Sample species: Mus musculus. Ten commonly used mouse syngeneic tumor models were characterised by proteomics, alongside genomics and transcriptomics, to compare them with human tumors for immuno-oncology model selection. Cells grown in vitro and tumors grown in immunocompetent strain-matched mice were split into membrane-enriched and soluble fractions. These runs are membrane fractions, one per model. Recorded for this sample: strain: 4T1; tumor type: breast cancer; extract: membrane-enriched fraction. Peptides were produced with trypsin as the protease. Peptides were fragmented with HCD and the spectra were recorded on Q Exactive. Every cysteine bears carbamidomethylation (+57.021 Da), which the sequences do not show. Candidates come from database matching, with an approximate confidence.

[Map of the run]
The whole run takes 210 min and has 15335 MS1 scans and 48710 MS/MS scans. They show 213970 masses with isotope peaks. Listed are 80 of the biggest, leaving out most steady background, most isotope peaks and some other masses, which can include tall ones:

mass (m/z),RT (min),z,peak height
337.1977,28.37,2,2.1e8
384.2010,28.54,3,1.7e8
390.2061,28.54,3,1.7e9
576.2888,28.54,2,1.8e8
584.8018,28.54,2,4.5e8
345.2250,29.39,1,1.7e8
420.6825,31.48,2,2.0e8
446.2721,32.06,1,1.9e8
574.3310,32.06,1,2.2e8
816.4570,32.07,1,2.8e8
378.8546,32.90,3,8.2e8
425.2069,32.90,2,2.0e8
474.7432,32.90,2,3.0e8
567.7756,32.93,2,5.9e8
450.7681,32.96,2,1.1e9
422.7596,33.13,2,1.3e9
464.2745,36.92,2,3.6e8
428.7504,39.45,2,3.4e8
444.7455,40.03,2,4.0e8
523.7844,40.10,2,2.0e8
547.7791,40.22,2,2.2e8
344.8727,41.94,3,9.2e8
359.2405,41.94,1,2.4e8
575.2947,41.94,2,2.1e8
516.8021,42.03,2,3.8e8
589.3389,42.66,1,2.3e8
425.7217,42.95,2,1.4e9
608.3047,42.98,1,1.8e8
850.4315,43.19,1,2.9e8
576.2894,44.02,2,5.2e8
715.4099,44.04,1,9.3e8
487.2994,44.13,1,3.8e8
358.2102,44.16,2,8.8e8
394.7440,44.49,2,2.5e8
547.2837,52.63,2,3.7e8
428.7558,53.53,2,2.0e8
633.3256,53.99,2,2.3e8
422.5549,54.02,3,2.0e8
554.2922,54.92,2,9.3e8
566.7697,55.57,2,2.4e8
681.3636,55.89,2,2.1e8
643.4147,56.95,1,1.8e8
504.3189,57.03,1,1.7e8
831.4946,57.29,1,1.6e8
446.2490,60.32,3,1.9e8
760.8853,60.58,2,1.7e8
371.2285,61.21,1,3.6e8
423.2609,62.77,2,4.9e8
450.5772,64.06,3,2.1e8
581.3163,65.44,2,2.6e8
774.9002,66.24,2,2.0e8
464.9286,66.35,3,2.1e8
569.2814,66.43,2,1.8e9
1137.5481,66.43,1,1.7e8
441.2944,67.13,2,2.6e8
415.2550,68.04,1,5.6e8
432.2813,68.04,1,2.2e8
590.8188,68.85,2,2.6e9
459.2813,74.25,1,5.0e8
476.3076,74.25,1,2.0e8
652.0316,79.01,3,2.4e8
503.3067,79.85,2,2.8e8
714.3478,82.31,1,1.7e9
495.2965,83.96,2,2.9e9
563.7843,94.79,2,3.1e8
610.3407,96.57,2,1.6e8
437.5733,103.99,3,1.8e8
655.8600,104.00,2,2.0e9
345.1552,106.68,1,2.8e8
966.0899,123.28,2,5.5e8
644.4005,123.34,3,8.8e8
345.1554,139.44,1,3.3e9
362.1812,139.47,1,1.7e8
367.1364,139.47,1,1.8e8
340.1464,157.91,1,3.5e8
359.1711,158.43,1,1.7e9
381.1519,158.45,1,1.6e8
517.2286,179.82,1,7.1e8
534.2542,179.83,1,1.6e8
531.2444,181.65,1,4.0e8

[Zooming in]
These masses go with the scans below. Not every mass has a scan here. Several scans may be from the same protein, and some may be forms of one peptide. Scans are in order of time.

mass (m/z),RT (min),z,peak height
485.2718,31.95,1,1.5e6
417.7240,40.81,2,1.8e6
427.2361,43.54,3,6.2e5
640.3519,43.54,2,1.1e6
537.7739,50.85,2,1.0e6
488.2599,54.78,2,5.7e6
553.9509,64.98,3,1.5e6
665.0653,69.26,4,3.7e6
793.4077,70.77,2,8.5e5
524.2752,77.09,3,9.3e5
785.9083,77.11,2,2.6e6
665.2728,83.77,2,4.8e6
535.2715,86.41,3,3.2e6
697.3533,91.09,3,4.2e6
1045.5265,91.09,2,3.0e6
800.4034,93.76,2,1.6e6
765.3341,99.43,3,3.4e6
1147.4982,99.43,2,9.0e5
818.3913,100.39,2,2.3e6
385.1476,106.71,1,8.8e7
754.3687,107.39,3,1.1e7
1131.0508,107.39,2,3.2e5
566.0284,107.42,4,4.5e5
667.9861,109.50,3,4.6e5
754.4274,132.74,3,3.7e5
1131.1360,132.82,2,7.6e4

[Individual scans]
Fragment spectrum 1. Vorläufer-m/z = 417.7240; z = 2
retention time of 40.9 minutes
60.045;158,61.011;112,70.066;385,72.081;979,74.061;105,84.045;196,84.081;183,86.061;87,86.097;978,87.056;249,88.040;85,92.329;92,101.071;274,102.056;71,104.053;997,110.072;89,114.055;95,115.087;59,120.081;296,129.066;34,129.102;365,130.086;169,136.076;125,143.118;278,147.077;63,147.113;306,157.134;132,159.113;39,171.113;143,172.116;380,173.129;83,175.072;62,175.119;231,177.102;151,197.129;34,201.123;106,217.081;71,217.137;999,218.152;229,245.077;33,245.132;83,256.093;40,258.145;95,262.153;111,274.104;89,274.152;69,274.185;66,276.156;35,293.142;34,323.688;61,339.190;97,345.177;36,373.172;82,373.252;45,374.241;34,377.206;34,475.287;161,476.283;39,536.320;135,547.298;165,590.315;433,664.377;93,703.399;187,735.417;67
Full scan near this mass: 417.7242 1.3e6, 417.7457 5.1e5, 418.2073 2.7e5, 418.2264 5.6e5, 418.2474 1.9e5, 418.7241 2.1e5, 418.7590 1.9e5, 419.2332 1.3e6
First choice: MLDTGVAK
Reliability: high
Explained peaks:
mz,ion
147.113,y1
218.152,y2
374.241,y4
475.287,y5
590.315,y6
703.399,y7
245.132,b2
129.102,y1-18
130.086,y1-17
201.123,y2-17
217.137,a2
143.118,internal VA-28
171.113,internal VA
217.081,internal DT
256.093,internal DTG-18
258.145,internal TGV
274.104,internal DTG
373.172,internal DTGV
72.081,immonium V
74.061,immonium T
84.081,immonium K-17
86.097,immonium L/I
88.040,immonium D
104.053,immonium M

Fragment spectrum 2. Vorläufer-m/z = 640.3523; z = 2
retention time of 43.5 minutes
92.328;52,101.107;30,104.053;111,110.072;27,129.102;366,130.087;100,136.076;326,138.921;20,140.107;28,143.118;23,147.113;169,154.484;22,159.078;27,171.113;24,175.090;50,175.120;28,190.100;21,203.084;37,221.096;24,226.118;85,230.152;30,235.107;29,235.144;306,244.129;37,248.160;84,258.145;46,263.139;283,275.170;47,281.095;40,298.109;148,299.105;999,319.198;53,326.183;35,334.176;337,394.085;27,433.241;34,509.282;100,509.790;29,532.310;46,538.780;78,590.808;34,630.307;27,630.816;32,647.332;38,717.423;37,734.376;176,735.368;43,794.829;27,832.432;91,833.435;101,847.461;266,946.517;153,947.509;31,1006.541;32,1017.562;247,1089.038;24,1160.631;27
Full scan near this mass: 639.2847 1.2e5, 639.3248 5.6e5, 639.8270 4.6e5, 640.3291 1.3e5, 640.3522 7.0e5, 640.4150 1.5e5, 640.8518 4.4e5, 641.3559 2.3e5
First choice: VYAVLSDKEQK
Reliability: high
Explained peaks:
mz,ion
147.113,y1
275.170,y2
532.310,y4
647.332,y5
734.376,y6
847.461,y7
946.517,y8
1017.562,y9
509.282,y9^2
590.808,y10^2
263.139,b2
334.176,b3
433.241,b4
129.102,y1-18
130.087,y1-17
258.145,y2-17
630.307,y5-17
235.144,a2
143.118,internal AV-28
171.113,internal AV
235.107,internal YA
244.129,internal DK
101.107,immonium K
136.076,immonium Y

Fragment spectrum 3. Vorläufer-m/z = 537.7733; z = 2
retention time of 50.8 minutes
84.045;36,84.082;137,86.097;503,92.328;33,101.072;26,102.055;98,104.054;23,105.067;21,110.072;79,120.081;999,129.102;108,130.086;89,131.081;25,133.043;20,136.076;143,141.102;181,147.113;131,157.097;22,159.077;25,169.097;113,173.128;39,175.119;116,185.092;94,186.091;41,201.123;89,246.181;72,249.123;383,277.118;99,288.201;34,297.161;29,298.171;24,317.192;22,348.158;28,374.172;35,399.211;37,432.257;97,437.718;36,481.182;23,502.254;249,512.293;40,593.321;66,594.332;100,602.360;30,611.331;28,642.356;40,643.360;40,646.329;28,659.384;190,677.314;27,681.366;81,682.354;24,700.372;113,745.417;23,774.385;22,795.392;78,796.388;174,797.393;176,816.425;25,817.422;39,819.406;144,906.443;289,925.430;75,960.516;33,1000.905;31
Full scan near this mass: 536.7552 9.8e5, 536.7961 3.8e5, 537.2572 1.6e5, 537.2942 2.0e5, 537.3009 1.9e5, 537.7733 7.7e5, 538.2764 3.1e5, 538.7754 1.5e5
First choice: APSCGGIGSLR
Reliability: high
Explained peaks:
mz,ion
175.119,y1
288.201,y2
432.257,y4
602.360,y6
659.384,y7
819.406,y8
906.443,y9
502.254,y10^2
169.097,b2
642.356,y7-17
141.102,a2
86.097,immonium L/I
133.043,immonium C(cam)

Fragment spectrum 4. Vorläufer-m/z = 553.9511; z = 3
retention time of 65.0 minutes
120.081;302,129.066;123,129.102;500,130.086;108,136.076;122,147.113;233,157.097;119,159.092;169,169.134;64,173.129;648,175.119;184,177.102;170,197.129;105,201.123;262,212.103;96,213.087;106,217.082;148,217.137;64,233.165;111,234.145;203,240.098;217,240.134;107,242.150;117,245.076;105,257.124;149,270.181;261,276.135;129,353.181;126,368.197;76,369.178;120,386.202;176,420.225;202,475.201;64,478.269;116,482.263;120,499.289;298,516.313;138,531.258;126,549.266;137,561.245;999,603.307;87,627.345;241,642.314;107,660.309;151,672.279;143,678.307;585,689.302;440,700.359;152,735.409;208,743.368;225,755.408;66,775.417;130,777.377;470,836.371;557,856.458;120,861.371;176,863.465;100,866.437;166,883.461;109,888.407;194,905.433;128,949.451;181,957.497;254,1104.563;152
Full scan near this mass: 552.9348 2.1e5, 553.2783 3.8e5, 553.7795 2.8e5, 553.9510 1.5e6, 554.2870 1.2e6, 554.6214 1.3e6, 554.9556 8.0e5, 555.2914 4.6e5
First choice: KEQLQQQVEEWSK
Reliability: high
Explained peaks:
mz,ion
147.113,y1
234.145,y2
420.225,y3
549.266,y4
678.307,y5
777.377,y6
905.433,y7
386.202,b3
499.289,b4
627.345,b5
755.408,b6
883.461,b7
129.102,y1-18
130.086,y1-17
531.258,y4-18
888.407,y7-17
240.134,b2-18
368.197,b3-18
369.178,b3-17
482.263,b4-17
866.437,b7-17
159.092,immonium W

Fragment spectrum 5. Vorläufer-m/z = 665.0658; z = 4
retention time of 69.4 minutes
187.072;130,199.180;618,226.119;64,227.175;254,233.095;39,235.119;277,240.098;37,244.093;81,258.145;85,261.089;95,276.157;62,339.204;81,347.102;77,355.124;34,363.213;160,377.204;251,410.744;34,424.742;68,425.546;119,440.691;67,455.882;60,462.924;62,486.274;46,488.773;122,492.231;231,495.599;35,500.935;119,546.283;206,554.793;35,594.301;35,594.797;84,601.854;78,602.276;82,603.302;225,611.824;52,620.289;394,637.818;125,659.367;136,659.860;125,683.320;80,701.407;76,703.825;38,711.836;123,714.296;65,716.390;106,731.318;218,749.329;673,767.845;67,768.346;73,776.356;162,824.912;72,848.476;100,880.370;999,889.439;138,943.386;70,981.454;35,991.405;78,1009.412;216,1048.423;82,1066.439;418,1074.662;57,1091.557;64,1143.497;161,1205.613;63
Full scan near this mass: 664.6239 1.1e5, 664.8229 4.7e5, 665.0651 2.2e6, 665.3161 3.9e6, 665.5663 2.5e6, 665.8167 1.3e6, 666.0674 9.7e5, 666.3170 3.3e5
First choice: LLPHKPQLFQDNCGEMEQDTEK
Reliability: high
Explained peaks:
mz,ion
276.157,y2
377.204,y3
492.231,y4
620.289,y5
749.329,y6
880.370,y7
440.691,y7^2
1009.412,y8
1066.439,y9
227.175,b2
1074.662,b9
601.854,b10^2
659.367,b11^2
716.390,b12^2
824.912,b14^2
889.439,b15^2
258.145,y2-18
602.276,y5-18
731.318,y6-18
991.405,y8-18
1048.423,y9-18
199.180,a2
187.072,internal GE
226.119,internal PQ
233.095,internal EM-28
235.119,internal PH
244.093,internal QD
261.089,internal EM
339.204,internal PQL
347.102,internal CGE
363.213,internal PHK
486.274,internal PQLF
701.407,internal PHKPQL

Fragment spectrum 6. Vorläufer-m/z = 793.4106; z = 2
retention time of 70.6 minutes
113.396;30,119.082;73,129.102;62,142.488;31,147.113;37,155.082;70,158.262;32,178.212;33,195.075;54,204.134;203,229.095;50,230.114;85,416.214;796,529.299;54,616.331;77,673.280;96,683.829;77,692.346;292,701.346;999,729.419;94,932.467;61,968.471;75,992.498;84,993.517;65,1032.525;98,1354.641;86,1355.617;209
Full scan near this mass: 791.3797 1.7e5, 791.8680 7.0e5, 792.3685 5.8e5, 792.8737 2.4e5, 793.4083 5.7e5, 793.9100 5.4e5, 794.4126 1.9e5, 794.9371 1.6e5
First choice: LAPGSQTSDLSLPDGK
Reliability: high
Explained peaks:
mz,ion
147.113,y1
204.134,y2
416.214,y4
529.299,y5
616.331,y6
729.419,y7
1032.525,y10
701.346,y14^2
129.102,y1-18
692.346,y14-18^2
155.082,internal PG
230.114,internal QT

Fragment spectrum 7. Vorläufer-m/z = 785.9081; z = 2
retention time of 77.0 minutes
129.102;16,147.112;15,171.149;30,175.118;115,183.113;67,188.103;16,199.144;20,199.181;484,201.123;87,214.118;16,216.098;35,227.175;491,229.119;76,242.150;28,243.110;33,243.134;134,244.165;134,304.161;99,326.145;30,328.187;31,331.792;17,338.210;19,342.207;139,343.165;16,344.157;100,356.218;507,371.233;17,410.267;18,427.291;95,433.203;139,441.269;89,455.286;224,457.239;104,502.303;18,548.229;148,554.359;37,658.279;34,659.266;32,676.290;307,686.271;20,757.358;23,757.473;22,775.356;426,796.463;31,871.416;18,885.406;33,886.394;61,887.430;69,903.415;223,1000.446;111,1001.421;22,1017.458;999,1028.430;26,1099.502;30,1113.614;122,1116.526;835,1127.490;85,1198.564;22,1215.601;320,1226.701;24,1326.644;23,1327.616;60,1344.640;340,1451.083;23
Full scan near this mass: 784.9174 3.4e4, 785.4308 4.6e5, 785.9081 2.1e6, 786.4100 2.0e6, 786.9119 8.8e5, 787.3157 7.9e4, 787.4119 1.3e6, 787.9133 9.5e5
First choice: ILEVVNQVQDEER
Reliability: high
Explained peaks:
mz,ion
175.118,y1
304.161,y2
433.203,y3
548.229,y4
676.290,y5
775.356,y6
903.415,y7
1017.458,y8
1116.526,y9
1215.601,y10
1344.640,y11
227.175,b2
356.218,b3
455.286,b4
554.359,b5
796.463,b7
658.279,y5-18
659.266,y5-17
885.406,y7-18
886.394,y7-17
1099.502,y9-17
1198.564,y10-17
1327.616,y11-17
338.210,b3-18
199.181,a2
427.291,a4
171.149,internal VV-28
199.144,internal VV
201.123,internal EV-28
214.118,internal VN
229.119,internal EV
243.110,internal NQ
243.134,internal LE
328.187,internal EVV
441.269,internal LEVV

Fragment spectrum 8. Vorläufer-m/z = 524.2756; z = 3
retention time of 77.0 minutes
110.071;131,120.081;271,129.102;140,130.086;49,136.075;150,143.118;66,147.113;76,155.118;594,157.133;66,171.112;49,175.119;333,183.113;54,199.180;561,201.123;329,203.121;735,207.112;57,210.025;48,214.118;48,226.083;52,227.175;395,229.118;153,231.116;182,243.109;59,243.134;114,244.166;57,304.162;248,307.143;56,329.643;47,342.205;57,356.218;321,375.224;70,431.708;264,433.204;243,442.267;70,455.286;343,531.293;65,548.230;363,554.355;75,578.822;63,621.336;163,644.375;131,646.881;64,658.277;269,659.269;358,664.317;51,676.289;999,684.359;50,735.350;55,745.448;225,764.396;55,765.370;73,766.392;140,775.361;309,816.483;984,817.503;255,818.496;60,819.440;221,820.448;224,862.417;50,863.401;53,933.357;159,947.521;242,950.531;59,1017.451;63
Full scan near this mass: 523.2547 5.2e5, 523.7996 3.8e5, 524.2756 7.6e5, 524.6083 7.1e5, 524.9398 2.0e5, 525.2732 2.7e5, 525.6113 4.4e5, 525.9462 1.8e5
The same neutral mass as scan 7, at another charge and at about the same time. The peaks in common include that scan's b5, y1, y2, y3, y4, y5, y6 and y8.
First choice: ILEVVNQVQDEER
Reliability: high
Explained peaks:
mz,ion
175.119,y1
304.162,y2
433.204,y3
548.230,y4
676.289,y5
775.361,y6
1017.451,y8
227.175,b2
356.218,b3
455.286,b4
554.355,b5
658.277,y5-18
659.269,y5-17
329.643,y5-18^2
199.180,a2
201.123,internal EV-28
214.118,internal VN
229.118,internal EV
243.109,internal NQ
243.134,internal LE

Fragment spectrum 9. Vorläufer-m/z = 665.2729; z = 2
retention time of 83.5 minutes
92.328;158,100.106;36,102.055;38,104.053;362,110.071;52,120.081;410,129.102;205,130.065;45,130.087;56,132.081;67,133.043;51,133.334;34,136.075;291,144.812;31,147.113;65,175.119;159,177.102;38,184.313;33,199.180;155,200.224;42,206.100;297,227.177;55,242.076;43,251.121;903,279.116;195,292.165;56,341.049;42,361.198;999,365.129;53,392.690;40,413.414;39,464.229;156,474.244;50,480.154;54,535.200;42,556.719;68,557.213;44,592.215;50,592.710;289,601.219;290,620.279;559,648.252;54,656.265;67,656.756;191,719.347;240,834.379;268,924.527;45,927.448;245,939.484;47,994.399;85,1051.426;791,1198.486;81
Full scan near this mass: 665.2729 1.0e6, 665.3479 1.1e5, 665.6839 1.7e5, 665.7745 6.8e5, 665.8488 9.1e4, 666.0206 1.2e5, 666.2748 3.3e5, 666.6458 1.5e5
First choice: MFGCDVGSDWR
Reliability: high
Explained peaks:
mz,ion
175.119,y1
361.198,y2
620.279,y5
719.347,y6
834.379,y7
994.399,y8
1051.426,y9
1198.486,y10
279.116,b2
251.121,a2
656.265,parent-18^2
656.756,parent-17^2
365.129,internal FGC
480.154,internal FGCD
104.053,immonium M
120.081,immonium F
133.043,immonium C(cam)

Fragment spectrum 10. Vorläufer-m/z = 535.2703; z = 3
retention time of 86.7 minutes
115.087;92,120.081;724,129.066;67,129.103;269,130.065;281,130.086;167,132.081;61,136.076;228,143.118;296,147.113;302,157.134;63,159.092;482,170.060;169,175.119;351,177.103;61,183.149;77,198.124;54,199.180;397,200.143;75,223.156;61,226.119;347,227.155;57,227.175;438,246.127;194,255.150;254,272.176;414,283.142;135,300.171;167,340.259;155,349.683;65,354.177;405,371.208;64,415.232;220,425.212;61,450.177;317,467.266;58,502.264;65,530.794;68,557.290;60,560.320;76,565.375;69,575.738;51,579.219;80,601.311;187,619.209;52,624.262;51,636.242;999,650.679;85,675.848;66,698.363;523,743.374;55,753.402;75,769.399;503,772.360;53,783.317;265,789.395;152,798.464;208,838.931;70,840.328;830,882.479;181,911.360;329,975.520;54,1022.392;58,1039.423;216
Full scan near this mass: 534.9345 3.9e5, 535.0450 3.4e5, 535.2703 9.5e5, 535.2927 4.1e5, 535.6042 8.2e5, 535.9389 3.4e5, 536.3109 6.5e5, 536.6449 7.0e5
First choice: LLLPQQAGFGECDR
Reliability: high
Explained peaks:
mz,ion
175.119,y1
450.177,y3
579.219,y4
636.242,y5
783.317,y6
840.328,y7
911.360,y8
1039.423,y9
227.175,b2
340.259,b3
565.375,b5
619.209,y5-17
1022.392,y9-17
575.738,y10-17^2
624.262,y11-17^2
199.180,a2
129.066,internal AG
198.124,internal PQ-28
226.119,internal PQ
354.177,internal PQQ
425.212,internal PQQA
120.081,immonium F

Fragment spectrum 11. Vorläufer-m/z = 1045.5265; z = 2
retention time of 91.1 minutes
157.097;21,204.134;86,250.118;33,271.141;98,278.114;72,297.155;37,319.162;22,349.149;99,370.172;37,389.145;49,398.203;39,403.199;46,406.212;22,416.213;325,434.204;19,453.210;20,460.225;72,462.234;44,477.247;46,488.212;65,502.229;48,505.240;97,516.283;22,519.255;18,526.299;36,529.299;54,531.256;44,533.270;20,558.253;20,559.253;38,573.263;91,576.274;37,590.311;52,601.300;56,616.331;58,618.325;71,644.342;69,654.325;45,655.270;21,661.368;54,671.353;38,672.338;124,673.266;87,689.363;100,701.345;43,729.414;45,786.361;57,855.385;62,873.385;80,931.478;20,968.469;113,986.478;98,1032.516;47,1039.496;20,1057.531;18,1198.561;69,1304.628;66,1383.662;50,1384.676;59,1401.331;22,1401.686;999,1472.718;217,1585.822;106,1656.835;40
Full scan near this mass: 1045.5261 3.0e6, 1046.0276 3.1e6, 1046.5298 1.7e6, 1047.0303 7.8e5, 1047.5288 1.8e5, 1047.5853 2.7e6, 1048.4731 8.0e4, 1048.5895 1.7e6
Compared with scan 6, the neutral mass is about 504.23 Da heavier. Shared peaks include scan 6's y2, y4, y5, y6, y7, y10 and y14^2.
First choice: GVNYALAPGSQTSDLSLPDGK
Reliability: high
Explained peaks:
mz,ion
204.134,y2
319.162,y3
416.213,y4
529.299,y5
616.331,y6
729.414,y7
931.478,y9
1032.516,y10
1304.628,y13
1401.686,y14
701.345,y14^2
1472.718,y15
1585.822,y16
1656.835,y17
157.097,b2
271.141,b3
434.204,b4
505.240,b5
618.325,b6
689.363,b7
398.203,y4-18
1383.662,y14-18
488.212,b5-17
601.300,b6-17
671.353,b7-18
672.338,b7-17
477.247,a5
661.368,a7
250.118,internal NY-28
278.114,internal NY
349.149,internal NYA
370.172,internal PGSQ
462.234,internal NYAL
558.253,internal PGSQTS
1384.676,y14-18+i

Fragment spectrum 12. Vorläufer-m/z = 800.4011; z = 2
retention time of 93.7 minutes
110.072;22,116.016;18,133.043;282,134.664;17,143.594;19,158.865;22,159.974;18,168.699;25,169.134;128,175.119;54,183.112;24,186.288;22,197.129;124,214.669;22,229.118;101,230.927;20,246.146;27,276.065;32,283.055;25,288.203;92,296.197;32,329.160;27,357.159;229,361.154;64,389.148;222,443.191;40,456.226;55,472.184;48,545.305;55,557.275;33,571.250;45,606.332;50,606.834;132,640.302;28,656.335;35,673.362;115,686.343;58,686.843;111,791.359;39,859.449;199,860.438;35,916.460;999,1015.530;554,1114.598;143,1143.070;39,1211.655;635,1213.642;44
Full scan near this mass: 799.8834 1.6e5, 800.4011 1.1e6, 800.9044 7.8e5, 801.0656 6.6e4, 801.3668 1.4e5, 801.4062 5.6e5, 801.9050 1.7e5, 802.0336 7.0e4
First choice: LDCPVVGWQQELR
Reliability: high
Explained peaks:
mz,ion
175.119,y1
288.203,y2
545.305,y4
673.362,y5
859.449,y6
916.460,y7
1015.530,y8
1114.598,y9
1211.655,y10
606.332,y10^2
686.343,y11^2
229.118,b2
389.148,b3
656.335,y5-17
361.154,a3
169.134,internal PV-28
197.129,internal PV
276.065,internal DC
296.197,internal PVV
357.159,internal CPV
456.226,internal CPVV
472.184,internal DCPV
133.043,immonium C(cam)

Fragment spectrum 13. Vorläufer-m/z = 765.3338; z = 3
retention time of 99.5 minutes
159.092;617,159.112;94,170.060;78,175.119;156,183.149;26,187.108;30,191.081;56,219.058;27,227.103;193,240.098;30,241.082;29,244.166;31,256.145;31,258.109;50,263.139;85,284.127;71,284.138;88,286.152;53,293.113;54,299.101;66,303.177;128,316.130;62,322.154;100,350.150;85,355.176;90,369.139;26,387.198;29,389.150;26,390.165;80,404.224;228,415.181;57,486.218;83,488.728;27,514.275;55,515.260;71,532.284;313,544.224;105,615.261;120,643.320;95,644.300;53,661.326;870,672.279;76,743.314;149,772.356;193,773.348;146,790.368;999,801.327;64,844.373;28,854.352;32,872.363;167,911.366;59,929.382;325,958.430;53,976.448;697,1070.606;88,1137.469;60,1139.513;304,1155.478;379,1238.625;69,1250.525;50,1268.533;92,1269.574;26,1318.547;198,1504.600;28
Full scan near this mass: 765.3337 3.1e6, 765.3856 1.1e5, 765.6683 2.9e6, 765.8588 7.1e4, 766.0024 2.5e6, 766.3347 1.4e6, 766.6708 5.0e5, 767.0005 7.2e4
First choice: APWMEQEGPEYWEEQTQR
Reliability: high
Explained peaks:
mz,ion
175.119,y1
303.177,y2
404.224,y3
532.284,y4
661.326,y5
790.368,y6
976.448,y7
488.728,y7^2
1139.513,y8
355.176,b3
486.218,b4
615.261,b5
743.314,b6
872.363,b7
929.382,b8
1155.478,b10
1318.547,b11
286.152,y2-17
387.198,y3-17
514.275,y4-18
515.260,y4-17
643.320,y5-18
644.300,y5-17
772.356,y6-18
773.348,y6-17
958.430,y7-18
854.352,b7-18
911.366,b8-18
1137.469,b10-18
227.103,internal PE
240.098,internal EQ-18
256.145,internal PW-28
258.109,internal EQ
284.127,internal EGP
284.138,internal PW
293.113,internal EY
316.130,internal WE
322.154,internal YW-28
350.150,internal YW
389.150,internal MEQ
390.165,internal PEY
415.181,internal PWM
544.224,internal PWME
672.279,internal PWMEQ
801.327,internal PWMEQE
159.092,immonium W

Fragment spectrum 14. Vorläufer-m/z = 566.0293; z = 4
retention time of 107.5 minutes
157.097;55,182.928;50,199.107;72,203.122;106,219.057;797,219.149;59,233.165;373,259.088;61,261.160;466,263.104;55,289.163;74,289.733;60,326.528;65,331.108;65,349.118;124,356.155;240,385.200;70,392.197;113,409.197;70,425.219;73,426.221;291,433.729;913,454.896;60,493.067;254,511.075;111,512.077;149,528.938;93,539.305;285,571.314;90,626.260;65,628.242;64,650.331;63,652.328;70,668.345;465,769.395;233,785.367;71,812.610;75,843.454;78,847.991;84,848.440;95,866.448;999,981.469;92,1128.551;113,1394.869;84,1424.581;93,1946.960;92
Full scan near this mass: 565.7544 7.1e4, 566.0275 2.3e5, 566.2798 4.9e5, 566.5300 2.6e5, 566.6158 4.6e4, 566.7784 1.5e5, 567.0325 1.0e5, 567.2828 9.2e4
First choice: FIMVPSGNMGVFDPTEIHNR
Reliability: high
Explained peaks:
mz,ion
289.163,y2
426.221,y3
539.305,y4
668.345,y5
769.395,y6
385.200,y6^2
866.448,y7
433.729,y7^2
981.469,y8
1128.551,y9
261.160,b2
392.197,b3
409.197,y3-17
650.331,y5-18
848.440,y7-18
425.219,y7-17^2
785.367,y14-17^2
233.165,a2
157.097,internal GV
199.107,internal PT
263.104,internal FD
356.155,internal PSGN

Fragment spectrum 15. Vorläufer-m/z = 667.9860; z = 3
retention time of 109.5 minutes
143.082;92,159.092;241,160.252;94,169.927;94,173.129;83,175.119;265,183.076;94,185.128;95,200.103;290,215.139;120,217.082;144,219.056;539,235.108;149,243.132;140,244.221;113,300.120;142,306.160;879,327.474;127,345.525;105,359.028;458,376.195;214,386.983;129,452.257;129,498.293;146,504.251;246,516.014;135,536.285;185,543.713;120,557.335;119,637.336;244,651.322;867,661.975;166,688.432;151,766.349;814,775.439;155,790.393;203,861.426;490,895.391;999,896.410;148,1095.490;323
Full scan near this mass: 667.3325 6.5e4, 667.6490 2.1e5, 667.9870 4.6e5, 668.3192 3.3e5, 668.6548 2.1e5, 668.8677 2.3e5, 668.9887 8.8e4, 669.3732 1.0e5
First choice: TDTLIEYASLEDFQNSR
Reliability: high
Explained peaks:
mz,ion
175.119,y1
376.195,y3
504.251,y4
651.322,y5
766.349,y6
895.391,y7
217.082,b2
300.120,b3-18
661.975,parent-18^3
215.139,internal TL
235.108,internal YA
243.132,internal IE

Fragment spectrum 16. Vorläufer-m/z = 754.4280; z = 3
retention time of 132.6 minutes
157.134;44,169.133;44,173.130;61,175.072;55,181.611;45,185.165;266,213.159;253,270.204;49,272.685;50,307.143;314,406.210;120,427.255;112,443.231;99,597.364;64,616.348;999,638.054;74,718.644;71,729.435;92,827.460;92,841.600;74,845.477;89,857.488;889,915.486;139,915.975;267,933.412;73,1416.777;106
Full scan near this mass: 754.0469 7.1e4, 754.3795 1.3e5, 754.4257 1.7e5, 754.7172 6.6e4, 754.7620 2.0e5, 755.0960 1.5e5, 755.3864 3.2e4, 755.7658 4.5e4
First choice: VLVDVATFPVYTVGAIPIVCK
Reliability: fairly high
Explained peaks:
mz,ion
307.143,y2
406.210,y3
616.348,y5
729.435,y6
857.488,y8
1416.777,y13
213.159,b2
427.255,b4
597.364,b6
845.477,b8
827.460,b8-18
185.165,a2

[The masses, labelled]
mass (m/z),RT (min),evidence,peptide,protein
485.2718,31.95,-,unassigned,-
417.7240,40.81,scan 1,MLDTGVAK,Mia3
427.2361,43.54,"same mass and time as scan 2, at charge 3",VYAVLSDKEQK,Dnajc9
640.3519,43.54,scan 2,VYAVLSDKEQK,Dnajc9
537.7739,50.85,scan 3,APSCGGIGSLR,Dhrs13
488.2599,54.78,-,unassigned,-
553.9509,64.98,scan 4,KEQLQQQVEEWSK,Mia3
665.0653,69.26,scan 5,LLPHKPQLFQDNCGEMEQDTEK,Endod1
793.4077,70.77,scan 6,LAPGSQTSDLSLPDGK,H2-K1
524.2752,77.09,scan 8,ILEVVNQVQDEER,Endod1
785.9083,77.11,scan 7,ILEVVNQVQDEER,Endod1
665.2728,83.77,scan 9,MFGCDVGSDWR,H2-K1
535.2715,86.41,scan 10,LLLPQQAGFGECDR,Endod1
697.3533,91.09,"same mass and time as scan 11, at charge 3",GVNYALAPGSQTSDLSLPDGK,H2-K1
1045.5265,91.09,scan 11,GVNYALAPGSQTSDLSLPDGK,H2-K1
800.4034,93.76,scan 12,LDCPVVGWQQELR,Dhrs13
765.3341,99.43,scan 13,APWMEQEGPEYWEEQTQR,H2-K1
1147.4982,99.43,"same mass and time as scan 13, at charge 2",APWMEQEGPEYWEEQTQR,H2-K1
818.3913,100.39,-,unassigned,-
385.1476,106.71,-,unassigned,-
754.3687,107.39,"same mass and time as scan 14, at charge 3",FIMVPSGNMGVFDPTEIHNR,Cnih4
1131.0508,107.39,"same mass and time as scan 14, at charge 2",FIMVPSGNMGVFDPTEIHNR,Cnih4
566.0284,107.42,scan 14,FIMVPSGNMGVFDPTEIHNR,Cnih4
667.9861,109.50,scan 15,TDTLIEYASLEDFQNSR,Adgrl2
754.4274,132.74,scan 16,VLVDVATFPVYTVGAIPIVCK,Endod1
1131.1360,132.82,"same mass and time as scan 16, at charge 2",VLVDVATFPVYTVGAIPIVCK,Endod1

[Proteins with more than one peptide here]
- Scans 1 and 4: 2 peptides of Transport and Golgi organization protein 1 homolog (Mia3, Q8BI84). These scans cover residues 974-981 and 1387-1399 of its 1930 residues.
- Scans 3 and 12: 2 peptides of Dehydrogenase/reductase SDR family member 13 (Dhrs13, Q5SS80). These scans cover residues 25-35 and 183-195 of its 376 residues.
- Scans 5, 7, 8, 10 and 16: 4 peptides of Endonuclease domain-containing 1 protein (Endod1, Q8C522). These scans cover residues 23-36, 257-278, 282-294 and 434-454 of its 501 residues.
- Scans 6, 9, 11 and 13: 4 peptides of H-2 class I histocompatibility antigen, K-D alpha chain (H2-K1, P01902). These scans cover residues 70-87, 119-129 and 338-358 of its 368 residues.